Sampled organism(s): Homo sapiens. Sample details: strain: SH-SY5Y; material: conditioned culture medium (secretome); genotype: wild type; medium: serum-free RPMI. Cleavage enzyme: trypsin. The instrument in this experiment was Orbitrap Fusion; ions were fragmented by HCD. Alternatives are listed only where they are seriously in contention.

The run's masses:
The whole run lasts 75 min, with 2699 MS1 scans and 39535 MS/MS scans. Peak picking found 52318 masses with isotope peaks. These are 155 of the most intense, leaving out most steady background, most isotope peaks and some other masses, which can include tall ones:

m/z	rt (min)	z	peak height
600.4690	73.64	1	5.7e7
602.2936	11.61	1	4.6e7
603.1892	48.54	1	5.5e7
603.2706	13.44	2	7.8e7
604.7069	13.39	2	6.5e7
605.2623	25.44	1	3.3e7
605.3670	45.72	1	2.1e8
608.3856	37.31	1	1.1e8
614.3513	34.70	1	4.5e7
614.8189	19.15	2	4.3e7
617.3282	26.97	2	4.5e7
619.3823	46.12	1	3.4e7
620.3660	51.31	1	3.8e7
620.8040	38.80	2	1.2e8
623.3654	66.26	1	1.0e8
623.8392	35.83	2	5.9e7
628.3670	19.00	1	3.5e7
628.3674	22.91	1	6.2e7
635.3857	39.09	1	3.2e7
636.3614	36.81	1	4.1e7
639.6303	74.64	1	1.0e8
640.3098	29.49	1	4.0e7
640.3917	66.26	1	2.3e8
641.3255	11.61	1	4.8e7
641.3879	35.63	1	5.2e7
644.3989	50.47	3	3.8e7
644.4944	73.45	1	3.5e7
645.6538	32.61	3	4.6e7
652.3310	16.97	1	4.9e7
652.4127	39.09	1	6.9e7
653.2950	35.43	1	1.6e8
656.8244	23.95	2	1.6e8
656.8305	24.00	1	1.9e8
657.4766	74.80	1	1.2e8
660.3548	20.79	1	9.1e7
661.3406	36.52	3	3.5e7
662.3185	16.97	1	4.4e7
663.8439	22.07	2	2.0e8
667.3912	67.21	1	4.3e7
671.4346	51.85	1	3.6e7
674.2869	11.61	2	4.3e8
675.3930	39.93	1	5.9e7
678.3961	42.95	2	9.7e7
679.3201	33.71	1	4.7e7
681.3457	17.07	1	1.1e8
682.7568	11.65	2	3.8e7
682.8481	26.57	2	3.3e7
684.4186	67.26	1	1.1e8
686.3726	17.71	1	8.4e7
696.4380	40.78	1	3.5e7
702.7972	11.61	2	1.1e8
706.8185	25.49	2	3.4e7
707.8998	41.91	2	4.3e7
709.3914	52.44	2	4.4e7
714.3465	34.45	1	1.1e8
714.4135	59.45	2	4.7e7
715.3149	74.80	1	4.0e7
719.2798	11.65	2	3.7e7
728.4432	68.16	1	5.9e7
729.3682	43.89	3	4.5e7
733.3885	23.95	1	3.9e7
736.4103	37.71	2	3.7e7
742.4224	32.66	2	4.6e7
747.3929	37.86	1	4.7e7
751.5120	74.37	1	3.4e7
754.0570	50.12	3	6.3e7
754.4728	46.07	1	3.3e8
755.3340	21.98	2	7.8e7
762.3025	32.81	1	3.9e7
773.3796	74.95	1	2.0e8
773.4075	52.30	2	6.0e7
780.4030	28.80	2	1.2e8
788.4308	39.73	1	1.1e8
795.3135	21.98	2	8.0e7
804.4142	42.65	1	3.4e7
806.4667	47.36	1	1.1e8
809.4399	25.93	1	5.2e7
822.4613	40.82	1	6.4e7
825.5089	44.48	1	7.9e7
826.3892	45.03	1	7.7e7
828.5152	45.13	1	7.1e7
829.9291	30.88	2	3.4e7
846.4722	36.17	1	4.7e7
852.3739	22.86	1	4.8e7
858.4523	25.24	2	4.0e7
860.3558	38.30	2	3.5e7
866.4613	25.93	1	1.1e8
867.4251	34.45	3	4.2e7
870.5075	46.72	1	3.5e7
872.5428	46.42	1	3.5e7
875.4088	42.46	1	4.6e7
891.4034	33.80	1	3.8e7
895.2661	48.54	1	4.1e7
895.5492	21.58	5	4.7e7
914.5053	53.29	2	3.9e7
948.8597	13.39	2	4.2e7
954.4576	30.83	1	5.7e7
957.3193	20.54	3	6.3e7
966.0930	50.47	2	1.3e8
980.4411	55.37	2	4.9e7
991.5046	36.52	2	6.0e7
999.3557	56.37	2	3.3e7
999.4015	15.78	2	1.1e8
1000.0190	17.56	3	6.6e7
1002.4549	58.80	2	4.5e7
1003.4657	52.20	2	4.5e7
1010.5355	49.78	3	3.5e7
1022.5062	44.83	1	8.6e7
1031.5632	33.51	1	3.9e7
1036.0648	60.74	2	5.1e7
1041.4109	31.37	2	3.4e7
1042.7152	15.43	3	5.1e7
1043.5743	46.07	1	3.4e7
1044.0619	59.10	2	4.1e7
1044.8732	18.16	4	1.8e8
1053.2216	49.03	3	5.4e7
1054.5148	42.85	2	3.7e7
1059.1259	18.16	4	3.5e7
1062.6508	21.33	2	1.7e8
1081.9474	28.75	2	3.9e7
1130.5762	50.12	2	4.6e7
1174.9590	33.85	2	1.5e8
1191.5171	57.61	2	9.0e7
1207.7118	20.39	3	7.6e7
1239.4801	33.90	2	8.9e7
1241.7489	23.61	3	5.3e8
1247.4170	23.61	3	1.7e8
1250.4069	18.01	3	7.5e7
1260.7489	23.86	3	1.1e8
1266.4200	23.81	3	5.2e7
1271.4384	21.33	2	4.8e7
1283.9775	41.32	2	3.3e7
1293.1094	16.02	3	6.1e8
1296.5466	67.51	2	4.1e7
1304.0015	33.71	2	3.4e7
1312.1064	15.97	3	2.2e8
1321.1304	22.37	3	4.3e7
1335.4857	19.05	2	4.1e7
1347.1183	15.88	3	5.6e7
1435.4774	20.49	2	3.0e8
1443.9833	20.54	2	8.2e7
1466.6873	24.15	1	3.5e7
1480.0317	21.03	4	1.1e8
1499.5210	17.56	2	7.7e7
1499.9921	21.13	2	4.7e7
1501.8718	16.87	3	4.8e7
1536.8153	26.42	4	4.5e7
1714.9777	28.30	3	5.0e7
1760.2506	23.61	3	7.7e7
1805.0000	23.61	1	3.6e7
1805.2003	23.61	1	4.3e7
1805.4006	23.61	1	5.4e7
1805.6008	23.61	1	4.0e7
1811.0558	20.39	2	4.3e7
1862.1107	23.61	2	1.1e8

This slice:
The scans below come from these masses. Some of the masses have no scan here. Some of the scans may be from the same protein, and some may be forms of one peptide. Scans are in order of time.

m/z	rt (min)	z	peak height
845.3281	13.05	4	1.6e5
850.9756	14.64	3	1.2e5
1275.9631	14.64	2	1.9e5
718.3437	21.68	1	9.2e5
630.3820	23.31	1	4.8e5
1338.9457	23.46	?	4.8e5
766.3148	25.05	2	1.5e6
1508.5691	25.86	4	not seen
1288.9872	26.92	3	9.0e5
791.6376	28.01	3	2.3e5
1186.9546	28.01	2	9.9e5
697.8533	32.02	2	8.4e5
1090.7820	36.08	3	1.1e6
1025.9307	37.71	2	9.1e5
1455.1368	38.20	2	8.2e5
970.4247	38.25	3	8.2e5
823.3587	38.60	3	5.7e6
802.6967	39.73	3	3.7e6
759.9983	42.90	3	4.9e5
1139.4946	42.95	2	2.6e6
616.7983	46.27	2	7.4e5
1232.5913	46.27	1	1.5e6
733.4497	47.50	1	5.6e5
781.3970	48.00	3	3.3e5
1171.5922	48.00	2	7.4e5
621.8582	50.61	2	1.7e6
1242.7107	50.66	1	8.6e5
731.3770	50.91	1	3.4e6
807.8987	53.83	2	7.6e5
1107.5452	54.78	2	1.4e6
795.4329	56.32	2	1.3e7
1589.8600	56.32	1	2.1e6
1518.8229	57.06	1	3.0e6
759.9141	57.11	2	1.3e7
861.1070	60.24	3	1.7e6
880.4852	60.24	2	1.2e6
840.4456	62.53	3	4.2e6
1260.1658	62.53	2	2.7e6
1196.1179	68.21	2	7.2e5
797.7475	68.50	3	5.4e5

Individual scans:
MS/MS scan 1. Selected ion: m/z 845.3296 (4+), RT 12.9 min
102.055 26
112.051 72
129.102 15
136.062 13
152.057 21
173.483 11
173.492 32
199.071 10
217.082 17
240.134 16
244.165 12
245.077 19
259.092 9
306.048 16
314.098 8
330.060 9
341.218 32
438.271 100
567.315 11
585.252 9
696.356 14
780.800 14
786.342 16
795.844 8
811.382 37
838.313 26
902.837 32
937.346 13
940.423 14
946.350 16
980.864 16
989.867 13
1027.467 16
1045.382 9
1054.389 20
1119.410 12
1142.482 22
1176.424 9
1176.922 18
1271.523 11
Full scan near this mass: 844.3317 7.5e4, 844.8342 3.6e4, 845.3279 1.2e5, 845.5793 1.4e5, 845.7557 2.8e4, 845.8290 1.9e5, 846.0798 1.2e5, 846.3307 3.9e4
Annotation: y2 (244.165) | y3 (341.218) | y4 (438.271) | y5 (567.315) | y6 (696.356) | y7 (811.382) | y8 (940.423) | y10 (1142.482) | y11 (1271.523) | b5 (585.252) | b13^2+ (780.800) | b14^2+ (838.313) | b15^2+ (902.837) | b16^2+ (946.350) | b17^2+ (989.867) | b18^2+ (1054.389) | b20^2+ (1176.424) | y1-H2O (129.102) | b2-H2O (240.134) | b16-H2O^2+ (937.346) | b17-H2O^2+ (980.864) | b18-H2O^2+ (1045.382) | int ES-H2O (199.071) | int ES (217.082) | int DE (245.077) | int EE (259.092) | immonium E (102.055) | b20^2+ isotope (1176.922)
Candidate peptides:
#1 KEPDDSRDEDEDEDESSEEDSEDEEPPPK [99%]

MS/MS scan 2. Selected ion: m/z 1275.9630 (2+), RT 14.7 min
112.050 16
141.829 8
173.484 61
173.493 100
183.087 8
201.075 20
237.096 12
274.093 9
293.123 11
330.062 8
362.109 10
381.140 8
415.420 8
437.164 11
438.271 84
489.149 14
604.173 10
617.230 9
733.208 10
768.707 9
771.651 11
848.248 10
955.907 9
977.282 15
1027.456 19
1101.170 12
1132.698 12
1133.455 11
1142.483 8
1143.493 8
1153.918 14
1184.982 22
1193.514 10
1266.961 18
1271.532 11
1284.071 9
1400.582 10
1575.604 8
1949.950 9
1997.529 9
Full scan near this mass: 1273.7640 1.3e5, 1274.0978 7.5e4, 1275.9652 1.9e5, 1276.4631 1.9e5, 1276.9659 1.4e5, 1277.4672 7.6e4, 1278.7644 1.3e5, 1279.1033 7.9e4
Against scan 1, the neutral mass is about 827.38 Da lighter. Recurring here: scan 1's y4, y10 and y11.
Annotation: y4 (438.271) | y9 (1027.456) | y10 (1142.483) | y11 (1271.532) | y12 (1400.582) | y20^2+ (1153.918) | b4 (489.149) | b5 (604.173) | b6 (733.208) | b7 (848.248) | b8 (977.282) | p-H2O^2+ (1266.961) | y10 isotope (1143.493)
Candidate peptides:
#1 DEDEDEDESSEEDSEDEEPPPK [99%]

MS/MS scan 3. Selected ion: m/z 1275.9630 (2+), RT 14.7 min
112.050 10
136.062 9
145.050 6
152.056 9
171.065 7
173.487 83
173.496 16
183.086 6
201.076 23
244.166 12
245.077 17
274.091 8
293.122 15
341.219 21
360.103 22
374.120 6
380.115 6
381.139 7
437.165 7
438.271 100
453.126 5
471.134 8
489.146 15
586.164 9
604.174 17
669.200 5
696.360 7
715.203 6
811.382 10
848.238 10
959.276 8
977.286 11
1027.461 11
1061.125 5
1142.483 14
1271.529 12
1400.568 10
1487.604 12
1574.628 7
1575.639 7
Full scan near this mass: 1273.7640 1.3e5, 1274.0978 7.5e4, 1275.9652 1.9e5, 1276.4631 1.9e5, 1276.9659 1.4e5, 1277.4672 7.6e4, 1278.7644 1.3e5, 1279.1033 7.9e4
The same precursor as scan 2 and at about the same time. Recurring here: that scan's b5, b7, b8, y4, y9, y10, y11 and y12.
Annotation: y2 (244.166) | y3 (341.219) | y4 (438.271) | y6 (696.360) | y7 (811.382) | y9 (1027.461) | y10 (1142.483) | y11 (1271.529) | y12 (1400.568) | y13 (1487.604) | y14 (1574.628) | b2 (245.077) | b3 (360.103) | b4 (489.146) | b5 (604.174) | b7 (848.238) | b8 (977.286) | b4-H2O (471.134) | b5-H2O (586.164) | b6-H2O (715.203) | b8-H2O (959.276) | int EDE (374.120) | y14 isotope (1575.639)
Candidate peptides:
#1 DEDEDEDESSEEDSEDEEPPPK [99%]

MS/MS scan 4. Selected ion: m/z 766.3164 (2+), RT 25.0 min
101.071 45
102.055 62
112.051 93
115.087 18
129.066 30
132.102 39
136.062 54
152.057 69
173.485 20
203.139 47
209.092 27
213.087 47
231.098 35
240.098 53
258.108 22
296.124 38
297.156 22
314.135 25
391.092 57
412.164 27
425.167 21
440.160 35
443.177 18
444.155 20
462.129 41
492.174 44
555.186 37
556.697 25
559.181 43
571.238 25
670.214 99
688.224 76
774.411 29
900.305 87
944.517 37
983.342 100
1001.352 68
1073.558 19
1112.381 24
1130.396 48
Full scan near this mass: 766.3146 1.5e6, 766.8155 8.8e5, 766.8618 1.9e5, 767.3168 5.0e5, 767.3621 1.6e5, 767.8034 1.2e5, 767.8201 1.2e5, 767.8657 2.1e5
Annotation: y1 (132.102) | y2 (203.139) | b6 (688.224) | b8 (900.305) | b9 (1001.352) | b10 (1130.396) | b2-H2O (209.092) | b4-H2O (440.160) | b5-H2O (555.186) | b6-H2O (670.214) | b9-H2O (983.342) | b10-H2O (1112.381) | a1 (102.055) | int DP (213.087) | int TE (231.098) | int EQ-H2O (240.098) | int EQ (258.108) | int PDT-H2O (296.124) | int PDT (314.135) | int C(cam)DD (391.092) | int PDTE (443.177) | int PAC(cam)D (444.155) | int AC(cam)DD (462.129) | int PAC(cam)DD (559.181) | int PDTEQ (571.238) | immonium Q (101.071)
Candidate peptides:
#1 EPAC(cam)DDPDTEQAAL [90%]

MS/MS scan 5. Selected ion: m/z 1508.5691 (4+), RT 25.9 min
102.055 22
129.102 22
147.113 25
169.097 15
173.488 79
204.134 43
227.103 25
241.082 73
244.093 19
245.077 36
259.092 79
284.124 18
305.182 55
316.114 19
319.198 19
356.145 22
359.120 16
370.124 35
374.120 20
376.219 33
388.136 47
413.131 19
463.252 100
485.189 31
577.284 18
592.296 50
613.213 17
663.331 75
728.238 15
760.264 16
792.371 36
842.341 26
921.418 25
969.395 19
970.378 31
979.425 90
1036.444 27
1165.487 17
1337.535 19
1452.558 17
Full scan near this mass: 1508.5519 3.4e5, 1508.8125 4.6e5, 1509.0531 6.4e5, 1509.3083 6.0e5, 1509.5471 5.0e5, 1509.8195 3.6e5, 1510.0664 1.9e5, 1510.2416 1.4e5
Annotation: none
Candidate peptides: none found

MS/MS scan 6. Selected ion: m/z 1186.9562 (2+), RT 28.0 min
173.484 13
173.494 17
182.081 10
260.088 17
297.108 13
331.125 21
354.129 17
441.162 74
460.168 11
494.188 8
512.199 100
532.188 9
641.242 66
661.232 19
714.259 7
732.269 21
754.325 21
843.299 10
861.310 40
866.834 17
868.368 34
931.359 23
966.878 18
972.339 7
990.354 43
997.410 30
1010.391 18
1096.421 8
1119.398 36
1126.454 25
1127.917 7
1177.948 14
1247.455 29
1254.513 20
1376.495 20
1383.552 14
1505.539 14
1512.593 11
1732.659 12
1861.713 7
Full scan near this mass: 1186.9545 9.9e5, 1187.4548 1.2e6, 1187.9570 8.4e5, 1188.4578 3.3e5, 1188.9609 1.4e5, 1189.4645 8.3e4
Annotation: y1 (182.081) | y2 (297.108) | y3 (354.129) | y4 (441.162) | y5 (512.199) | y6 (641.242) | y7 (754.325) | y8 (868.368) | y9 (997.410) | y10 (1126.454) | y11 (1254.513) | y12 (1383.552) | y13 (1512.593) | b5 (532.188) | b6 (661.232) | b7 (732.269) | b8 (861.310) | b9 (990.354) | b10 (1119.398) | b11 (1247.455) | b12 (1376.495) | b13 (1505.539) | b15 (1732.659) | b16 (1861.713) | y5-H2O (494.188) | b7-H2O (714.259) | b8-H2O (843.299) | b9-H2O (972.339) | p-H2O^2+ (1177.948) | int SGD (260.088) | int ASGD (331.125)
Candidate peptides:
#1 TEGDEEAEEEQEENLEASGDY [99%]

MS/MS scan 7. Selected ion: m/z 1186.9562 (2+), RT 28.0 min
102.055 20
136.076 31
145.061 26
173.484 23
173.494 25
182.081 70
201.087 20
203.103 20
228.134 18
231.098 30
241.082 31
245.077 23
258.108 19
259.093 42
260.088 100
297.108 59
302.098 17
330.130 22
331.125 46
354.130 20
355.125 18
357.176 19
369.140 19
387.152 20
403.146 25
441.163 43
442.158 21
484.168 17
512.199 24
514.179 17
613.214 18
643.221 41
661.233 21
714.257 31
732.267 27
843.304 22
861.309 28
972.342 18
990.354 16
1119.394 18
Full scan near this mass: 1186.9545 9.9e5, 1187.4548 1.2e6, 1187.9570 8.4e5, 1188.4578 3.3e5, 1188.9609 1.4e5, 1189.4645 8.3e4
The same precursor as scan 6 and at about the same time. Recurring here: that scan's b8, b9, b10, y1, y2, y3, y4 and y5.
Annotation: y1 (182.081) | y2 (297.108) | y3 (354.130) | y4 (441.163) | y5 (512.199) | b2 (231.098) | b4 (403.146) | b6 (661.233) | b7 (732.267) | b8 (861.309) | b9 (990.354) | b10 (1119.394) | b5-H2O (514.179) | b6-H2O (643.221) | b7-H2O (714.257) | b8-H2O (843.304) | b9-H2O (972.342) | a2 (203.103) | int SG (145.061) | int EA (201.087) | int NL (228.134) | int EE-H2O (241.082) | int DE (245.077) | int EQ (258.108) | int EE (259.093) | int SGD (260.088) | int EGD (302.098) | int EEA (330.130) | int ASGD (331.125) | int ENL (357.176) | int EEQ-H2O (369.140) | int EEQ (387.152) | immonium E (102.055) | immonium Y (136.076)
Candidate peptides:
#1 TEGDEEAEEEQEENLEASGDY [99%]

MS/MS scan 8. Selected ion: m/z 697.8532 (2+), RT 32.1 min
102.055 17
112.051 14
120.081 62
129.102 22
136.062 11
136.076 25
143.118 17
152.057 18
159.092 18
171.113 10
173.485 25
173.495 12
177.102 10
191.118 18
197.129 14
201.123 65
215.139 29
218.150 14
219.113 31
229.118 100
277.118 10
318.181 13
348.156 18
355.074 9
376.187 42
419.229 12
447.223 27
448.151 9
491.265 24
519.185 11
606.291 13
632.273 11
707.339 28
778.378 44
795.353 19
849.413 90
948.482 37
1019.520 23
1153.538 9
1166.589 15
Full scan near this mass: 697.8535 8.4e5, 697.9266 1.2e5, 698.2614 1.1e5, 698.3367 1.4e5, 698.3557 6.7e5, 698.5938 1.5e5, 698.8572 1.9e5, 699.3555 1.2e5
Annotation: y2 (218.150) | y4 (491.265) | y5 (606.291) | y6 (707.339) | y7 (778.378) | y8 (849.413) | y9 (948.482) | y10 (1019.520) | y11 (1166.589) | b2 (229.118) | b3 (376.187) | b4 (447.223) | y1-H2O (129.102) | a2 (201.123) | a4 (419.229) | int AV-CO (143.118) | int AV (171.113) | int FA-CO (191.118) | int FA (219.113) | int EF (277.118) | int FAV (318.181) | int EFA (348.156) | int ATDC(cam) (448.151) | immonium E (102.055) | immonium F (120.081)
Candidate peptides:
#1 VEFAVAATDC(cam)IAK [99%]

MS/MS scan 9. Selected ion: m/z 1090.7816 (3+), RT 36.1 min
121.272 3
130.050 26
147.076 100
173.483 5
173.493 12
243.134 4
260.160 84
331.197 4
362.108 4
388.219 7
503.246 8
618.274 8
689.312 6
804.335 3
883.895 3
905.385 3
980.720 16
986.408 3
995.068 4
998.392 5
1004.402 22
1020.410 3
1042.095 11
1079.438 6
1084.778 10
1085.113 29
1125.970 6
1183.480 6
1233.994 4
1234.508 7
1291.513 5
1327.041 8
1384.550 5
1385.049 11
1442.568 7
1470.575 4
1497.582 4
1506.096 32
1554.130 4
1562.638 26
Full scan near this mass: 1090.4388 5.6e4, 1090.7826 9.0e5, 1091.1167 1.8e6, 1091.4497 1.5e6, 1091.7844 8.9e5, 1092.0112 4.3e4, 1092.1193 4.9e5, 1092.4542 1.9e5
Annotation: y1 (147.076) | y2 (260.160) | y3 (331.197) | y4 (388.219) | y5 (503.246) | y6 (618.274) | y7 (689.312) | y8 (804.335) | y9 (905.385) | y10 (1020.410) | b20^2+ (1125.970) | b21^2+ (1183.480) | b22^2+ (1233.994) | b23^2+ (1291.513) | b24^2+ (1327.041) | b25^2+ (1384.550) | b27^2+ (1470.575) | b28^2+ (1506.096) | b29^2+ (1562.638) | y1-NH3 (130.050) | y2-NH3 (243.134) | b28-NH3^2+ (1497.582) | b29-NH3^2+ (1554.130) | p-H2O^3+ (1084.778) | p-NH3^3+ (1085.113) | b25^2+ isotope (1385.049)
Candidate peptides:
#1 DDGDEEGLLTHSEEELEHSQDTDADDGALQ [90%]

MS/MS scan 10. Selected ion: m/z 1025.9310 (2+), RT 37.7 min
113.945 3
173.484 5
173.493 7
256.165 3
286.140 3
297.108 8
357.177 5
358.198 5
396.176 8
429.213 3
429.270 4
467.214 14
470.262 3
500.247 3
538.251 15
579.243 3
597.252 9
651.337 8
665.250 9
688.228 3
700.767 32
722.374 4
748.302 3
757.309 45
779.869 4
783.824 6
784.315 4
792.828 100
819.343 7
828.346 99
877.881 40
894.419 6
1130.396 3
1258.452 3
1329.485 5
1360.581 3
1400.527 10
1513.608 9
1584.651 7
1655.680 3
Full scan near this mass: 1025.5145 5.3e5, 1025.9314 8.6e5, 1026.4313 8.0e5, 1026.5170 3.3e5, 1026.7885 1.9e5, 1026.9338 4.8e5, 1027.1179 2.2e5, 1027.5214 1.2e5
Relative to scan 4, this peptide measures about 519.23 Da heavier. The peaks in common include scan 4's b6 and b10. Moved by the same mass: that scan's y1 to 651.337 (y6 here), y2 to 722.374 (y7 here).
Annotation: y2 (297.108) | y3 (396.176) | y4 (467.214) | y5 (538.251) | y6 (651.337) | y7 (722.374) | b6 (688.228) | b10 (1130.396) | b11 (1258.452) | b12 (1329.485) | b13 (1400.527) | b14 (1513.608) | b15 (1584.651) | b16 (1655.680)
Candidate peptides:
#1 EPAC(cam)DDPDTEQAALAAVDY [98%]

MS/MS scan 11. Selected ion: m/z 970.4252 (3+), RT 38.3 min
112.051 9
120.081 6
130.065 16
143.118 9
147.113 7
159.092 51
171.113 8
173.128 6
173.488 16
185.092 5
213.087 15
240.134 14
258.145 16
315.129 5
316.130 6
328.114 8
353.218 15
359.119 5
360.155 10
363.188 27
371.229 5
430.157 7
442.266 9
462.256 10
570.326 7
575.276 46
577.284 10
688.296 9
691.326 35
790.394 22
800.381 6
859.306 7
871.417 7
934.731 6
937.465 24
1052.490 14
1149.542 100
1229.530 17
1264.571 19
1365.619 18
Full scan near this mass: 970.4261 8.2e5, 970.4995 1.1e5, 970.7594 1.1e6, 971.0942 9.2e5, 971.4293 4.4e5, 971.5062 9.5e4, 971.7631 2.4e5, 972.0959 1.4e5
Annotation: y1 (147.113) | y3 (363.188) | y4 (462.256) | y5 (577.284) | y6 (691.326) | y7 (790.394) | y8 (937.465) | y9 (1052.490) | y10 (1149.542) | y10^2+ (575.276) | y11 (1264.571) | y12 (1365.619) | b2 (171.113) | b3 (258.145) | b4 (371.229) | b5 (442.266) | b6 (570.326) | b8 (800.381) | b9 (871.417) | b13 (1229.530) | b3-H2O (240.134) | b4-H2O (353.218) | a2 (143.118) | int DP-CO (185.092) | int DP (213.087) | int AQD (315.129) | int WE (316.130) | int DPD (328.114) | int QDD (359.119) | int PDF (360.155) | int AQDD (430.157) | int PDFVND (688.296) | immonium F (120.081) | immonium W (159.092)
Candidate peptides:
#1 AVSIAQDDAGADDWETDPDFVNDVSEK [99%]

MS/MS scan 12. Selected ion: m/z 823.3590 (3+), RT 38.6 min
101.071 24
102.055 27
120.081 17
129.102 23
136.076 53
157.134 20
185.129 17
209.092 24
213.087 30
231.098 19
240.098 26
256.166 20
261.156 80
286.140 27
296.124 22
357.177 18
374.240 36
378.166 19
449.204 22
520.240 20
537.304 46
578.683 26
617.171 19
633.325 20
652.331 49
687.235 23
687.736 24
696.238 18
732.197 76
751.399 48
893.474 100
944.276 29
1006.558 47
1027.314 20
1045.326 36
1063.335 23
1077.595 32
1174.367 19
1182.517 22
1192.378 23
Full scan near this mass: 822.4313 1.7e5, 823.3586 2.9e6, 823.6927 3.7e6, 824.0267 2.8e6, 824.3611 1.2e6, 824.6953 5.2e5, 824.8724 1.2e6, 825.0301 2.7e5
Annotation: y2 (261.156) | y3 (374.240) | y4 (537.304) | y5 (652.331) | y6 (751.399) | y8 (893.474) | y9 (1006.558) | y10 (1077.595) | b9 (1063.335) | b10 (1192.378) | y1-H2O (129.102) | b2-H2O (209.092) | b5-H2O (617.171) | b6-H2O (732.197) | b8-H2O (944.276) | b9-H2O (1045.326) | b10-H2O (1174.367) | a1 (102.055) | int AL-CO (157.134) | int AL (185.129) | int DP (213.087) | int TE (231.098) | int AAL (256.166) | int AVD (286.140) | int AAVD (357.177) | int VDY (378.166) | int AVDY (449.204) | immonium Q (101.071) | immonium Y (136.076)
Candidate peptides:
#1 EPAC(cys)DDPDTEQAALAAVDYINK [35%]

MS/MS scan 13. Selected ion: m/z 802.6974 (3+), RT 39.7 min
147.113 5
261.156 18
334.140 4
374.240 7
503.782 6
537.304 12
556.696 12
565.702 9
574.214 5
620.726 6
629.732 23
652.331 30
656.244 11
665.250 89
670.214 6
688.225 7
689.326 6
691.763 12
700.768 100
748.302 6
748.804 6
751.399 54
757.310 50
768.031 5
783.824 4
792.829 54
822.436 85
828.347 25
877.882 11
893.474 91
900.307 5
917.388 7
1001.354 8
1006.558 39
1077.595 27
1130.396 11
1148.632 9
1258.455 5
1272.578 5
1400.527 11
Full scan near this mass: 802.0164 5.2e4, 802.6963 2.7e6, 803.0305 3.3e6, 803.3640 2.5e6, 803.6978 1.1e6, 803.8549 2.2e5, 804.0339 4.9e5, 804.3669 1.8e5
Compared with scan 10, the neutral mass is about 355.22 Da heavier. Recurring here: that scan's b6, b10, b11 and b13. Moved by the same mass: scan 10's y2 to 652.331 (y5 here), y3 to 751.399 (y6 here), y4 to 822.436 (y7 here), y5 to 893.474 (y8 here), y6 to 1006.558 (y9 here).
Annotation: y1 (147.113) | y2 (261.156) | y3 (374.240) | y4 (537.304) | y5 (652.331) | y6 (751.399) | y7 (822.436) | y8 (893.474) | y9 (1006.558) | y9^2+ (503.782) | y10 (1077.595) | y11 (1148.632) | b6 (688.225) | b8 (900.307) | b9 (1001.354) | b10 (1130.396) | b11 (1258.455) | b13 (1400.527) | b6-H2O (670.214)
Candidate peptides:
#1 EPAC(cam)DDPDTEQAALAAVDYINK [65%]
#2 PEAC(cam)DDPDTEQAALAAVDYINK [35%]

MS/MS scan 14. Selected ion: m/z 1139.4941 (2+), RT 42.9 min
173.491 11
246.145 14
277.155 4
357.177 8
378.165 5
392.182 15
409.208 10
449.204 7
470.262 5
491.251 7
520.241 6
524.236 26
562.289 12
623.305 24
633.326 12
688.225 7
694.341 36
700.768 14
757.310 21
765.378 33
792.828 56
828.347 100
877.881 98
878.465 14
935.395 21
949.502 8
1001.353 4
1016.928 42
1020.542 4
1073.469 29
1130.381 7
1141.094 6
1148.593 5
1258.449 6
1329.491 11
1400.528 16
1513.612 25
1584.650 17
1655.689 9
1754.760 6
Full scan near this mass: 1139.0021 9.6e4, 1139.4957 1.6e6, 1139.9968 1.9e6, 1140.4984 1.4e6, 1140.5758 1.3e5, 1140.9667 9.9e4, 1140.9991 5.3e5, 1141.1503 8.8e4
Relative to scan 10, the neutral mass is about 227.13 Da heavier. The peaks in common include scan 10's b6, b11, b12, b13, b14, b15 and b16. Moved by the same mass: that scan's y2 to 524.236 (y4 here), y3 to 623.305 (y5 here), y4 to 694.341 (y6 here), y5 to 765.378 (y7 here), y6 to 878.465 (y8 here).
Annotation: y2 (246.145) | y3 (409.208) | y4 (524.236) | y5 (623.305) | y6 (694.341) | y7 (765.378) | y8 (878.465) | y9 (949.502) | y10 (1020.542) | y11 (1148.593) | b6 (688.225) | b9 (1001.353) | b11 (1258.449) | b12 (1329.491) | b13 (1400.528) | b14 (1513.612) | b15 (1584.650) | b16 (1655.689) | b17 (1754.760) | y3-NH3 (392.182) | int AAVD (357.177) | int VDY (378.165) | int AVDY (449.204) | int VDYI (491.251)
Candidate peptides:
#1 EPAC(cam)DDPDTEQAALAAVDYIN [85%]
#2 PEAC(cam)DDPDTEQAALAAVDYIN [15%]

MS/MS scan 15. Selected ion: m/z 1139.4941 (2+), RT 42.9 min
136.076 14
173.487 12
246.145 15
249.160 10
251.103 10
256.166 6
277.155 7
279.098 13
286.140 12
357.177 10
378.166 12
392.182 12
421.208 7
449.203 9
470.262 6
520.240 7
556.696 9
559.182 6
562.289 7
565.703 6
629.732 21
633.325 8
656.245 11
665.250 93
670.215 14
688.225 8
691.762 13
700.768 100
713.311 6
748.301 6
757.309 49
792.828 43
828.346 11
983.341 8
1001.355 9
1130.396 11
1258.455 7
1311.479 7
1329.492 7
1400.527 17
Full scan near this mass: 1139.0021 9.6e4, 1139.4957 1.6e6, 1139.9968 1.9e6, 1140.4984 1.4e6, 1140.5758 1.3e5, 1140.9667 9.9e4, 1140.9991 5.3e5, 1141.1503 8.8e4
The same precursor as scan 14 and at about the same time. Recurring here: that scan's b6, b9, b11, b12, b13 and y2.
Annotation: y2 (246.145) | b6 (688.225) | b9 (1001.355) | b10 (1130.396) | b11 (1258.455) | b12 (1329.492) | b13 (1400.527) | y3-NH3 (392.182) | b6-H2O (670.215) | b9-H2O (983.341) | b12-H2O (1311.479) | int AAL (256.166) | int AVD (286.140) | int AAVD (357.177) | int VDY (378.166) | int AVDY (449.203) | int PAC(cam)DD (559.182) | immonium Y (136.076)
Candidate peptides:
#1 EPAC(cam)DDPDTEQAALAAVDYIN [90%]

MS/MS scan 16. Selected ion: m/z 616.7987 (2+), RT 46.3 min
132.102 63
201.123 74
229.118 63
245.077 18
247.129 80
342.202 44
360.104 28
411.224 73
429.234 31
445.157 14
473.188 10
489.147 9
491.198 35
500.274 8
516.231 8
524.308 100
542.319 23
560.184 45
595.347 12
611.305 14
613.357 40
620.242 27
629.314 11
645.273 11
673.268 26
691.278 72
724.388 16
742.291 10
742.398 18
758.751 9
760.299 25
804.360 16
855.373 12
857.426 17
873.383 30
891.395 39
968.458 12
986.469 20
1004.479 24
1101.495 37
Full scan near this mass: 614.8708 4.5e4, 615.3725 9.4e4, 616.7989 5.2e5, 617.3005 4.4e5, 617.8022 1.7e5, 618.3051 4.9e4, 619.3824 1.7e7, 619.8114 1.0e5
Annotation: y1 (132.102) | y2 (247.129) | y4 (491.198) | y5 (620.242) | y6 (691.278) | y7 (804.360) | y8 (891.395) | y9 (1004.479) | b2 (229.118) | b3 (342.202) | b4 (429.234) | b5 (542.319) | b6 (613.357) | b7 (742.398) | b8 (857.426) | b9 (986.469) | b10 (1101.495) | y4-H2O (473.188) | y6-H2O (673.268) | y8-H2O (873.383) | b4-H2O (411.224) | b5-H2O (524.308) | b6-H2O (595.347) | b7-H2O (724.388) | b9-H2O (968.458) | a2 (201.123) | int ED (245.077) | int DED (360.104) | int AEDE (445.157) | int EDED (489.147)
Candidate peptides:
#1 DIISIAEDEDL [99%]

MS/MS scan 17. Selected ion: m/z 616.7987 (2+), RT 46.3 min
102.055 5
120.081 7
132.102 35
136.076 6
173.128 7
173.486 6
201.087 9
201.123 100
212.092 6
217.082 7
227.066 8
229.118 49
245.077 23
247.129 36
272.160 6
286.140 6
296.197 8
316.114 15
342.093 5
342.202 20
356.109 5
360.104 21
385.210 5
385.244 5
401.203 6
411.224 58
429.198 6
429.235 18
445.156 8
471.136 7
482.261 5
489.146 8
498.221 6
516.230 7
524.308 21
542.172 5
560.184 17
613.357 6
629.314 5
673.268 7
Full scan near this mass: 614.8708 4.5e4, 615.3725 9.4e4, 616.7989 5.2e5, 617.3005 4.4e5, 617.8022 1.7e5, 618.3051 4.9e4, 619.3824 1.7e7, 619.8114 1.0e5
The same precursor as scan 16 and at about the same time. Recurring here: that scan's b2, b3, b4, b6, y1 and y2.
Annotation: y1 (132.102) | y2 (247.129) | b2 (229.118) | b3 (342.202) | b4 (429.235) | b6 (613.357) | y6-H2O (673.268) | b4-H2O (411.224) | b5-H2O (524.308) | a2 (201.123) | int AE (201.087) | int ED-CO (217.082) | int ED-H2O (227.066) | int ED (245.077) | int SIA (272.160) | int AED (316.114) | int DED-H2O (342.093) | int DED (360.104) | int ISIA (385.244) | int SIAE (401.203) | int IAED (429.198) | int AEDE (445.156) | int EDED (489.146) | immonium E (102.055)
Candidate peptides:
#1 DIISIAEDEDL [99%]

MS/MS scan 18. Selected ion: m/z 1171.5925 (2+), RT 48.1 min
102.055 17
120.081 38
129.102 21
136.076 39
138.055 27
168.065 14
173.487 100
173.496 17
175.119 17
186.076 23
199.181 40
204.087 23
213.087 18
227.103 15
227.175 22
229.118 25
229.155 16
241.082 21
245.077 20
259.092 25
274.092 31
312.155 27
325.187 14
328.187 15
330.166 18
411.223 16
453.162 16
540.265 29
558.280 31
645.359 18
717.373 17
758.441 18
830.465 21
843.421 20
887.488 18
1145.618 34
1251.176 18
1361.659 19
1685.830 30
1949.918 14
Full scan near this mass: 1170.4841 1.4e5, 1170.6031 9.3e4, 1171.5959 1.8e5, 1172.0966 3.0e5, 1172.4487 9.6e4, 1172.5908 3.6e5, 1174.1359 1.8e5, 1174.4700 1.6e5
Annotation: y7 (717.373) | y8 (830.465) | y12 (1361.659) | y15 (1685.830) | y15^2+ (843.421) | b3 (330.166) | b5 (558.280) | y1-H2O (129.102) | y2-NH3 (229.155) | b2-H2O (213.087) | b3-H2O (312.155) | b4-H2O (411.223) | b5-H2O (540.265) | a1 (102.055) | int VPQ (325.187) | int VVE (328.187)
Candidate peptides:
#1 ETVVEVPQVTWEDIGGLEDVK [90%]

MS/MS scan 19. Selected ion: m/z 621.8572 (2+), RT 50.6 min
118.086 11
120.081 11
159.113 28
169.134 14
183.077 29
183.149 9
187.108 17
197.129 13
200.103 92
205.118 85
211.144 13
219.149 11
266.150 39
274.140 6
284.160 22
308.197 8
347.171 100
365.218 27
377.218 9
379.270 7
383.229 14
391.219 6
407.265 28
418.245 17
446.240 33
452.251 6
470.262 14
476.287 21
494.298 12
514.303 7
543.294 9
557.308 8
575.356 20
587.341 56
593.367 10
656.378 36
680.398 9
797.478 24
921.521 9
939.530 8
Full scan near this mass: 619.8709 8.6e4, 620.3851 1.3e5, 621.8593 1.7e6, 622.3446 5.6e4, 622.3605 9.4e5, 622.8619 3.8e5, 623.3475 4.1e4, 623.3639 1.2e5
Annotation: y1 (118.086) | y2 (205.118) | y4 (391.219) | y6 (587.341) | y8 (797.478) | b2 (200.103) | b3 (347.171) | b4 (446.240) | b5 (543.294) | b6 (656.378) | b9 (939.530) | y2-H2O (187.108) | b2-NH3 (183.077) | b9-H2O (921.521) | a4 (418.245) | int VP-CO (169.134) | int PL-CO (183.149) | int VP (197.129) | int PL (211.144) | int PVS-H2O (266.150) | int SVS (274.140) | int PVS (284.160) | int PLP (308.197) | int PVSV (383.229) | int VPLP (407.265) | int PVSVS (470.262) | int PLPVS (494.298) | int PLPVSV (593.367) | immonium F (120.081)
Candidate peptides:
#1 AQFVPLPVSVSV [99%]

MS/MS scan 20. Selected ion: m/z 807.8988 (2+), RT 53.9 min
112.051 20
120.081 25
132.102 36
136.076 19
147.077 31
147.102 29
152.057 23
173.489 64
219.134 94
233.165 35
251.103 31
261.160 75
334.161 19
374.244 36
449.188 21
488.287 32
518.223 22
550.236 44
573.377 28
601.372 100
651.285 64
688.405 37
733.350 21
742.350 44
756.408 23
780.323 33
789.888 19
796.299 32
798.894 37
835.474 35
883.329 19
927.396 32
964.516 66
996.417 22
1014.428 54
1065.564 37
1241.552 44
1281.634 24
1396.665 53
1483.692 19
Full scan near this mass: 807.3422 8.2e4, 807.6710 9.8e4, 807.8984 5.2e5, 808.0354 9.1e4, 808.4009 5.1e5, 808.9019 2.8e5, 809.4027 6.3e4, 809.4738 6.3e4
Annotation: y1 (132.102) | y2 (219.134) | y3 (334.161) | y4 (449.188) | y5 (550.236) | y6 (651.285) | y7 (780.323) | y8 (927.396) | y9 (1014.428) | y12 (1241.552) | b2 (261.160) | b3 (374.244) | b5 (488.287) | b6 (601.372) | b7 (688.405) | b8 (835.474) | b9 (964.516) | b10 (1065.564) | b12 (1281.634) | b13 (1396.665) | b14 (1483.692) | y9-H2O (996.417) | a2 (233.165) | a6 (573.377) | p-H2O^2+ (798.894) | immonium F (120.081)
Candidate peptides:
#1 LFIGGLSFETTDDSL [99%]

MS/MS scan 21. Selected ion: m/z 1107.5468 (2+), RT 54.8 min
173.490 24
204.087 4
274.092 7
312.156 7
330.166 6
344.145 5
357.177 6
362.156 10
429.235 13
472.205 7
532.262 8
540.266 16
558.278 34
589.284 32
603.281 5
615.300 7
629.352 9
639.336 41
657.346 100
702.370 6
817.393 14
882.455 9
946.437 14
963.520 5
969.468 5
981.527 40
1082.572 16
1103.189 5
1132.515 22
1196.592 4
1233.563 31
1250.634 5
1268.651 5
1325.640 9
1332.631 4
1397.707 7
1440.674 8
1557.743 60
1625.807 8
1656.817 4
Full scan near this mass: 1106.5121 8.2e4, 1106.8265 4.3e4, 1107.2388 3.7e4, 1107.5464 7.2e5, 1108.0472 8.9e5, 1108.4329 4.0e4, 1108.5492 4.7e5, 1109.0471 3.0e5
Relative to scan 18, the neutral mass is about 128.09 Da lighter. Recurring here: scan 18's b3 and b5. Moved by the same mass: that scan's y7 to 589.284 (y6 here), y8 to 702.370 (y7 here), y12 to 1233.563 (y11 here), y15 to 1557.743 (y14 here).
Annotation: y3 (362.156) | y5 (532.262) | y6 (589.284) | y7 (702.370) | y8 (817.393) | y9 (946.437) | y10 (1132.515) | y11 (1233.563) | y12 (1332.631) | y14 (1557.743) | y15 (1656.817) | b3 (330.166) | b4 (429.235) | b5 (558.278) | b6 (657.346) | b8 (882.455) | b9 (981.527) | b10 (1082.572) | b11 (1268.651) | b12 (1397.707) | b14 (1625.807) | y3-H2O (344.145) | b3-H2O (312.156) | b5-H2O (540.266) | b6-H2O (639.336) | b9-H2O (963.520) | b11-H2O (1250.634) | a6 (629.352) | int GGLE (357.177)
Candidate peptides:
#1 ETVVEVPQVTWEDIGGLEDV [99%]

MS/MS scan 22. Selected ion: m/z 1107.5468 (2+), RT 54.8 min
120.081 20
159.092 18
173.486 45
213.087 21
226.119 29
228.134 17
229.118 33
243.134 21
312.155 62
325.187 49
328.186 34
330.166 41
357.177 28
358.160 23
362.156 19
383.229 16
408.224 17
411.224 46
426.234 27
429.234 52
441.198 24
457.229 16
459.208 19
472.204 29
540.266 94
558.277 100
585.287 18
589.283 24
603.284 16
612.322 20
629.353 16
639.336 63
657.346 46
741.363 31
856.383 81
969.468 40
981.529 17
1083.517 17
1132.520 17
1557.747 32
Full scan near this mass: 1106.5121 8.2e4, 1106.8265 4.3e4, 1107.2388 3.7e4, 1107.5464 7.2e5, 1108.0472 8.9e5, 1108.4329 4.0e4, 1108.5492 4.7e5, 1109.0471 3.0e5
Same precursor as scan 21 and at about the same time. Shared peaks include scan 21's b4, b5, b6, b9, y3, y6, y10 and y14.
Annotation: y3 (362.156) | y6 (589.283) | y10 (1132.520) | y14 (1557.747) | b3 (330.166) | b4 (429.234) | b5 (558.277) | b6 (657.346) | b9 (981.529) | y4-H2O (457.229) | b2-H2O (213.087) | b3-H2O (312.155) | b4-H2O (411.224) | b5-H2O (540.266) | b6-H2O (639.336) | a6 (629.353) | int PQ (226.119) | int QV (228.134) | int VE (229.118) | int LE (243.134) | int VPQ (325.187) | int VVE (328.186) | int GGLE (357.177) | int EDI (358.160) | int PQVT (426.234) | int PQVTWE (741.363) | immonium W (159.092)
Candidate peptides:
#1 ETVVEVPQVTWEDIGGLEDV [90%]

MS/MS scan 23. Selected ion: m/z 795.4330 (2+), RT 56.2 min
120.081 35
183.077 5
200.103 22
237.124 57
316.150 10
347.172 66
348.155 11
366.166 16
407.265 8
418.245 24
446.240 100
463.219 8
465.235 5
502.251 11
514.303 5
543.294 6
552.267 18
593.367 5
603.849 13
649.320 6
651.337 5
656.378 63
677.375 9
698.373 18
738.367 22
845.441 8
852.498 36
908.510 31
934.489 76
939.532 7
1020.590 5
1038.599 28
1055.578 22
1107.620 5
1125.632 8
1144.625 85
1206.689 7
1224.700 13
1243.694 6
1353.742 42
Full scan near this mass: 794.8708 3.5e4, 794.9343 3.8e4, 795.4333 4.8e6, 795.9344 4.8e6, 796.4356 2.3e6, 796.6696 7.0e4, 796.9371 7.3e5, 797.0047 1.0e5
Relative to scan 19, this peptide measures about 347.15 Da heavier. Shared peaks include that scan's b2, b3, b4, b5, b6 and b9. Shifted by that mass: that scan's y1 to 465.235 (y4 here), y2 to 552.267 (y5 here), y4 to 738.367 (y7 here), y6 to 934.489 (y9 here), y8 to 1144.625 (y11 here).
Annotation: y2 (237.124) | y3 (366.166) | y4 (465.235) | y5 (552.267) | y6 (651.337) | y7 (738.367) | y9 (934.489) | y11 (1144.625) | y12 (1243.694) | b2 (200.103) | b3 (347.172) | b4 (446.240) | b5 (543.294) | b6 (656.378) | b8 (852.498) | b9 (939.532) | b10 (1038.599) | b11 (1125.632) | b12 (1224.700) | b13 (1353.742) | y3-H2O (348.155) | b2-NH3 (183.077) | b10-H2O (1020.590) | b11-H2O (1107.620) | b12-H2O (1206.689) | a4 (418.245) | int SVE (316.150) | int VPLP (407.265) | int SVEF (463.219) | int PLPVSV (593.367) | immonium F (120.081)
Candidate peptides:
#1 AQFVPLPVSVSVEFA [99%]

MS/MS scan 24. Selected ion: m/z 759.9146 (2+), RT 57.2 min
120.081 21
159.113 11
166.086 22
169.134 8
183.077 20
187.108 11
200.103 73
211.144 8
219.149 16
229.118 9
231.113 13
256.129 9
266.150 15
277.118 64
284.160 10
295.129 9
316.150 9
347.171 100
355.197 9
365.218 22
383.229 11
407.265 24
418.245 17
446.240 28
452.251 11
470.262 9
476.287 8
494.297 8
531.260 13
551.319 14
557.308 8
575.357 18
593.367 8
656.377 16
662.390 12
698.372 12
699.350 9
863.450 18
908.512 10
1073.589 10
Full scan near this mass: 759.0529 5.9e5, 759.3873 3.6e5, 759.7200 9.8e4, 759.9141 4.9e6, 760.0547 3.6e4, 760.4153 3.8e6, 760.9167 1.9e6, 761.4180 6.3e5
Against scan 23, the neutral mass is about 71.04 Da lighter. Shared peaks include scan 23's b2, b3, b4 and b6. Moved by the same mass: that scan's y2 to 166.086 (y1 here), y3 to 295.129 (y2 here), y9 to 863.450 (y8 here), y11 to 1073.589 (y10 here).
Annotation: y1 (166.086) | y2 (295.129) | y8 (863.450) | y10 (1073.589) | b2 (200.103) | b3 (347.171) | b4 (446.240) | b6 (656.377) | y2-H2O (277.118) | b2-NH3 (183.077) | a4 (418.245) | int VS-CO (159.113) | int VS (187.108) | int PL (211.144) | int VE (229.118) | int PVS-H2O (266.150) | int PVS (284.160) | int SVE (316.150) | int PVSV (383.229) | int VPLP (407.265) | int PVSVS (470.262) | int PLPVS (494.297) | int PLPVSV (593.367) | immonium F (120.081)
Candidate peptides:
#1 AQFVPLPVSVSVEF [90%]

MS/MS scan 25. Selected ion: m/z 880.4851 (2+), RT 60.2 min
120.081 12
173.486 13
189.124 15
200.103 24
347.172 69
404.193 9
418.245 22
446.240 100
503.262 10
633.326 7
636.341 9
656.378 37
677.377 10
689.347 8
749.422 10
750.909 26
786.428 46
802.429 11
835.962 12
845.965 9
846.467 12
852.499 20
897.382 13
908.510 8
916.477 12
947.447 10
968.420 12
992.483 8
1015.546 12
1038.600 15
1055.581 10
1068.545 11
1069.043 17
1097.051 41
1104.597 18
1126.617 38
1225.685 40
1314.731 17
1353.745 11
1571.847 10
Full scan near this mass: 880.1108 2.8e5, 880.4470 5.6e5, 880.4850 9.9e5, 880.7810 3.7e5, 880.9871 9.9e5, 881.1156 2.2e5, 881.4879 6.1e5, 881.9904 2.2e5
Compared with scan 23, this peptide measures about 170.10 Da heavier. Shared peaks include that scan's b2, b3, b4, b6, b8, b10 and b13. Shifted by that mass: scan 23's y9 to 1104.597 (y11 here), y11 to 1314.731 (y13 here).
Annotation: y2 (189.124) | y11 (1104.597) | y13 (1314.731) | b2 (200.103) | b3 (347.172) | b4 (446.240) | b6 (656.378) | b8 (852.499) | b10 (1038.600) | b13 (1353.745) | b15 (1571.847) | a4 (418.245) | immonium F (120.081)
Candidate peptides:
#1 AQFVPLPVSVSVEFAVA [99%]

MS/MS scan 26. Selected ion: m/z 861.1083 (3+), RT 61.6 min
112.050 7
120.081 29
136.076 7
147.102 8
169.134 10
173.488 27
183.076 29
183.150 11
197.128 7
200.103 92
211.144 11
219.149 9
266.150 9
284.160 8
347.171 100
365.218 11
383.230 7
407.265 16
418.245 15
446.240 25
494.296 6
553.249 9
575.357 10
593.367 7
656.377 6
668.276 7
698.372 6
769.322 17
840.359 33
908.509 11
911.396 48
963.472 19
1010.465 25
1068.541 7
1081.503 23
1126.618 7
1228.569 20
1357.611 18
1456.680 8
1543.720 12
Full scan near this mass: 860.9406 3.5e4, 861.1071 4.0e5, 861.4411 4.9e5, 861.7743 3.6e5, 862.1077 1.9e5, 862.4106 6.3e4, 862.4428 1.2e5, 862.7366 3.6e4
Against scan 25, the neutral mass is about 821.35 Da heavier. The two peak together, so the shorter may have broken off the longer in the ion source. Shared peaks include that scan's b2, b3, b4 and b6. Moved by the same mass: that scan's y2 to 1010.465 (y9 here).
Annotation: y4 (553.249) | y5 (668.276) | y6 (769.322) | y7 (840.359) | y8 (911.396) | y9 (1010.465) | y10 (1081.503) | y11 (1228.569) | y12 (1357.611) | y13 (1456.680) | y14 (1543.720) | y18^2+ (963.472) | y20^2+ (1068.541) | b2 (200.103) | b3 (347.171) | b4 (446.240) | b6 (656.377) | b2-NH3 (183.076) | a4 (418.245) | int VP-CO (169.134) | int PL-CO (183.150) | int VP (197.128) | int PL (211.144) | int PVS-H2O (266.150) | int PVS (284.160) | int PVSV (383.230) | int VPLP (407.265) | int PLPVS (494.296) | int PLPVSV (593.367) | immonium F (120.081)
Candidate peptides:
#1 AQFVPLPVSVSVEFAVAATDC(cys)IAK [85%]

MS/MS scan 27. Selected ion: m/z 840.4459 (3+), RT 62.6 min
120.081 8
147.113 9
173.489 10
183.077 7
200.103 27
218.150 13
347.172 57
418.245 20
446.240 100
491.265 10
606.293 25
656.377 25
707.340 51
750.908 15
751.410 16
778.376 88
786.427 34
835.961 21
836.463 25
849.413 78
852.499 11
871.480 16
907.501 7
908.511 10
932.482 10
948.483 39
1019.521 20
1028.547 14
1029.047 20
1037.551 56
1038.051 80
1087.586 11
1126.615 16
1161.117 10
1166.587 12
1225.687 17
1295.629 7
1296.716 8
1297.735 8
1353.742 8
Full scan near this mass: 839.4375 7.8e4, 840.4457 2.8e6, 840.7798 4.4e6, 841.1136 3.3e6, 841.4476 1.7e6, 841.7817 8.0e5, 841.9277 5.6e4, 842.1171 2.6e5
Relative to scan 26, this peptide measures about 61.99 Da lighter. Shared peaks include that scan's b2, b3, b4 and b6. Shifted by that mass: scan 26's y4 to 491.265, y5 to 606.293, y6 to 707.340, y7 to 778.376, y8 to 849.413.
Annotation: y1 (147.113) | y2 (218.150) | y4 (491.265) | y5 (606.293) | y6 (707.340) | y7 (778.376) | y8 (849.413) | y9 (948.483) | y10 (1019.521) | y11 (1166.587) | y12 (1295.629) | y18^2+ (932.482) | y20^2+ (1037.551) | b2 (200.103) | b3 (347.172) | b4 (446.240) | b6 (656.377) | b8 (852.499) | b13 (1353.742) | y20-H2O^2+ (1028.547) | b2-NH3 (183.077) | a4 (418.245) | immonium F (120.081) | y20-H2O^2+ isotope (1029.047) | y20^2+ isotope (1038.051)
Candidate peptides:
#1 AQFVPLPVSVSVEFAVAATDC(cam)IAK [99%]

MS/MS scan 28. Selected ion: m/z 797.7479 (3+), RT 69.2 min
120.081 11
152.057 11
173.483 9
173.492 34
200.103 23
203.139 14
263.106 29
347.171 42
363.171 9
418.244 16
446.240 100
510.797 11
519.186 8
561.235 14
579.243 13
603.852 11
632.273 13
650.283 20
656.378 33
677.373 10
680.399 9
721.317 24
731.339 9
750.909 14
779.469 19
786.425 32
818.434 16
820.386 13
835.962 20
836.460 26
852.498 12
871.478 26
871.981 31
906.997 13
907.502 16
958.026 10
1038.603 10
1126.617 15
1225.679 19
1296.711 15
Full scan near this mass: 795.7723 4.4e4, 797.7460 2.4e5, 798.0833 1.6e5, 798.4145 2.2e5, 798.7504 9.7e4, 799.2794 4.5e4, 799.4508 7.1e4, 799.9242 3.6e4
Compared with scan 27, the neutral mass is about 128.09 Da lighter. The peaks in common include that scan's b2, b3, b4, b6 and b8. Shifted by that mass: scan 27's y4 to 363.171 (y3 here), y6 to 579.243 (y5 here), y7 to 650.283 (y6 here), y8 to 721.317 (y7 here), y9 to 820.386 (y8 here).
Annotation: y2 (203.139) | y3 (363.171) | y5 (579.243) | y6 (650.283) | y7 (721.317) | y8 (820.386) | b2 (200.103) | b3 (347.171) | b4 (446.240) | b6 (656.378) | b8 (852.498) | b10 (1038.603) | y5-H2O (561.235) | y6-H2O (632.273) | a4 (418.244) | immonium F (120.081)
Candidate peptides:
#1 AQFVPLPVSVSVEFAVAATDC(cam)IA [99%]

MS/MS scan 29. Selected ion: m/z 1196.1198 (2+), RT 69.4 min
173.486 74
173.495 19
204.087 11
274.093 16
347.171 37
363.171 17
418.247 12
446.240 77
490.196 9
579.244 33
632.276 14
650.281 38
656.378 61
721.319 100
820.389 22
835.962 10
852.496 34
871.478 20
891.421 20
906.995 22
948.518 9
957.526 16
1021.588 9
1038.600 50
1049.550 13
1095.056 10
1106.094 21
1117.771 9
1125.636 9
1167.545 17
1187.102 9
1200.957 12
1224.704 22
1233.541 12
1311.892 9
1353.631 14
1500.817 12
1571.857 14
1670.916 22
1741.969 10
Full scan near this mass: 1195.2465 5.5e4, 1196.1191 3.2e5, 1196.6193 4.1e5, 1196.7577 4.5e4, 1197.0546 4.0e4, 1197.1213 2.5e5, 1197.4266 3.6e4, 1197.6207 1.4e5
The same neutral mass as scan 28, in a different charge state and at about the same time. Shared peaks include scan 28's b6, b8, b10, y3, y5, y6, y7 and y8.
Annotation: y3 (363.171) | y5 (579.244) | y6 (650.281) | y7 (721.319) | y8 (820.389) | y9 (891.421) | y11 (1167.545) | y13 (1353.631) | b3 (347.171) | b4 (446.240) | b6 (656.378) | b8 (852.496) | b10 (1038.600) | b11 (1125.636) | b12 (1224.704) | b14 (1500.817) | b15 (1571.857) | b16 (1670.916) | b17 (1741.969) | y6-H2O (632.276) | a4 (418.247) | p-H2O^2+ (1187.102) | int TDC(cam)I (490.196)
Candidate peptides:
#1 AQFVPLPVSVSVEFAVAATDC(cam)IA [99%]

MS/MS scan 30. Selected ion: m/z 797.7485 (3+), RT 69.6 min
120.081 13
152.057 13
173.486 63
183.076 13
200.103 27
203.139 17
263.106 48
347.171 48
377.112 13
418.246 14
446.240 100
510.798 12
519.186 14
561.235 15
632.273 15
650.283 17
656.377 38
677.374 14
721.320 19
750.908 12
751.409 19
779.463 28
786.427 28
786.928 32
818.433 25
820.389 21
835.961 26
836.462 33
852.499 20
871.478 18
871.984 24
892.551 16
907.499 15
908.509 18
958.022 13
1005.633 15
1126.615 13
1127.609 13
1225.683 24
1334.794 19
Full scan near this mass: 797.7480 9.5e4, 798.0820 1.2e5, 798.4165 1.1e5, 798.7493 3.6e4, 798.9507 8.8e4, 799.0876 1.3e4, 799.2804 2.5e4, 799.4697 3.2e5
Same neutral mass as scan 29, at another charge and at about the same time. Recurring here: that scan's b3, b4, b6, b8, y6, y7 and y8.
Annotation: y2 (203.139) | y6 (650.283) | y7 (721.320) | y8 (820.389) | b2 (200.103) | b3 (347.171) | b4 (446.240) | b6 (656.377) | b8 (852.499) | y5-H2O (561.235) | y6-H2O (632.273) | b2-NH3 (183.076) | a4 (418.246) | int TDC(cam) (377.112) | immonium F (120.081)
Candidate peptides:
#1 AQFVPLPVSVSVEFAVAATDC(cam)IA [90%]

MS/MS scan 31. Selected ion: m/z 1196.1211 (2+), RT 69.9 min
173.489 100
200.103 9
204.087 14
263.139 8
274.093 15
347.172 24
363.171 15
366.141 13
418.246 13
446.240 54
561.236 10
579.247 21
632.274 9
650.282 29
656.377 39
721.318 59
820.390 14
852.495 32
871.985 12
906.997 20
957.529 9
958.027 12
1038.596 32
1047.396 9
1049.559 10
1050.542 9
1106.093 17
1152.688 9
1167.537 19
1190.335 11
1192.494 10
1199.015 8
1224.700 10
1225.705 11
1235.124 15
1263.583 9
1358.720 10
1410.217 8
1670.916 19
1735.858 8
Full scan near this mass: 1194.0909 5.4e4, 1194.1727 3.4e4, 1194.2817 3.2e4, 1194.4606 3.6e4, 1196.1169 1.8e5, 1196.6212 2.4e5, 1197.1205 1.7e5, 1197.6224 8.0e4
The same precursor as scan 29 and at about the same time. Recurring here: scan 29's b12, b16, y3, y5, y6, y7, y8 and y11.
Annotation: y3 (363.171) | y5 (579.247) | y6 (650.282) | y7 (721.318) | y8 (820.390) | y11 (1167.537) | y17 (1735.858) | b2 (200.103) | b3 (347.172) | b4 (446.240) | b6 (656.377) | b8 (852.495) | b10 (1038.596) | b12 (1224.700) | b16 (1670.916) | y5-H2O (561.236) | y6-H2O (632.274) | a4 (418.246) | b12 isotope (1225.705)
Candidate peptides:
#1 AQFVPLPVSVSVEFAVAATDC(cam)IA [99%]

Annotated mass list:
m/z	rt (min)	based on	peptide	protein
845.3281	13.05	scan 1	KEPDDSRDEDEDEDESSEEDSEDEEPPPK	HP1BP3
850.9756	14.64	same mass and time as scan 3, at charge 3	DEDEDEDESSEEDSEDEEPPPK	HP1BP3
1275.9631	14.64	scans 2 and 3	DEDEDEDESSEEDSEDEEPPPK	HP1BP3
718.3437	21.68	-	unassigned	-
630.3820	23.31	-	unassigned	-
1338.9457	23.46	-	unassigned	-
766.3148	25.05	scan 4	EPAC(cam)DDPDTEQAAL	AHSG of Bos taurus, a contaminant
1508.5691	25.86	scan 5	unassigned	-
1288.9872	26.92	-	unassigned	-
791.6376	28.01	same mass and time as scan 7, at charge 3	TEGDEEAEEEQEENLEASGDY	XRCC6
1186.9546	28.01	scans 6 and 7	TEGDEEAEEEQEENLEASGDY	XRCC6
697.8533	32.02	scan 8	VEFAVAATDC(cam)IAK	AHSG of Bos taurus, a contaminant
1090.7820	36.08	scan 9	DDGDEEGLLTHSEEELEHSQDTDADDGALQ	RALY
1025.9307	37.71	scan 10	EPAC(cam)DDPDTEQAALAAVDY	AHSG of Bos taurus, a contaminant
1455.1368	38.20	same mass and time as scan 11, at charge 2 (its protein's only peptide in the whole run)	AVSIAQDDAGADDWETDPDFVNDVSEK	CTTN (rests on one peptide)
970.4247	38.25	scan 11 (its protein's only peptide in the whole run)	AVSIAQDDAGADDWETDPDFVNDVSEK	CTTN (rests on one peptide)
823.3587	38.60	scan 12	EPAC(cys)DDPDTEQAALAAVDYINK (only a guess)	AHSG of Bos taurus, a contaminant, if the peptide is right
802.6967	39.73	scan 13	EPAC(cam)DDPDTEQAALAAVDYINK (uncertain)	AHSG of Bos taurus, a contaminant, if the peptide is right
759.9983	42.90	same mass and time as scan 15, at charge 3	EPAC(cam)DDPDTEQAALAAVDYIN	AHSG of Bos taurus, a contaminant
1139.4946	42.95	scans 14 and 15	EPAC(cam)DDPDTEQAALAAVDYIN	AHSG of Bos taurus, a contaminant
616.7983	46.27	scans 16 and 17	DIISIAEDEDL	XRCC6
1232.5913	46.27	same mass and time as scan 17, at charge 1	DIISIAEDEDL	XRCC6
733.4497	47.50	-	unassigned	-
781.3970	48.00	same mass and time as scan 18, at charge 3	ETVVEVPQVTWEDIGGLEDVK	VCP
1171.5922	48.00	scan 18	ETVVEVPQVTWEDIGGLEDVK	VCP
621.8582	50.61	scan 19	AQFVPLPVSVSV	AHSG of Bos taurus, a contaminant
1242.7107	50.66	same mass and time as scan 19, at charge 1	AQFVPLPVSVSV	AHSG of Bos taurus, a contaminant
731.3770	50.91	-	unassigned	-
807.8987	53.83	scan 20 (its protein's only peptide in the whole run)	LFIGGLSFETTDDSL	HNRNPA3 (rests on one peptide)
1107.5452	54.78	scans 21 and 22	ETVVEVPQVTWEDIGGLEDV	VCP
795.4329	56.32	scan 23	AQFVPLPVSVSVEFA	AHSG of Bos taurus, a contaminant
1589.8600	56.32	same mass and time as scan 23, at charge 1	AQFVPLPVSVSVEFA	AHSG of Bos taurus, a contaminant
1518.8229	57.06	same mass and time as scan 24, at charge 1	AQFVPLPVSVSVEF	AHSG of Bos taurus, a contaminant
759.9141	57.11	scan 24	AQFVPLPVSVSVEF	AHSG of Bos taurus, a contaminant
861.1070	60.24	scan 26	AQFVPLPVSVSVEFAVAATDC(cys)IAK	AHSG of Bos taurus, a contaminant
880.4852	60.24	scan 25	AQFVPLPVSVSVEFAVA	AHSG of Bos taurus, a contaminant
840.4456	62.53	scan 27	AQFVPLPVSVSVEFAVAATDC(cam)IAK	AHSG of Bos taurus, a contaminant
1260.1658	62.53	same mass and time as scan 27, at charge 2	AQFVPLPVSVSVEFAVAATDC(cam)IAK	AHSG of Bos taurus, a contaminant
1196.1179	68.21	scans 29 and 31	AQFVPLPVSVSVEFAVAATDC(cam)IA	AHSG of Bos taurus, a contaminant
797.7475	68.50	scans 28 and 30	AQFVPLPVSVSVEFAVAATDC(cam)IA	AHSG of Bos taurus, a contaminant

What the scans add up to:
- Scans 1, 2 and 3: 2 peptides of Heterochromatin protein 1-binding protein 3 (HP1BP3, Q5SSJ5). These scans cover residues 426-454 of its 553 residues.
- Scans 4, 8, 10, 14, 15, 19, 23, 24, 25, 26, 27, 28, 29, 30 and 31: 10 peptides of Alpha-2-HS-glycoprotein (AHSG, P12763, Bos taurus), a common contaminant. These scans cover residues 29-49 and 188-211 of its 359 residues. Scans 12 and 13 may belong here too.
- Scans 6, 7, 16 and 17: 2 peptides of X-ray repair cross-complementing protein 6 (XRCC6, P12956). These scans cover residues 10-30 and 219-229 of its 609 residues.
- Scans 18, 21 and 22: 2 peptides of Transitional endoplasmic reticulum ATPase (VCP, P55072). These scans cover residues 466-486 of its 806 residues.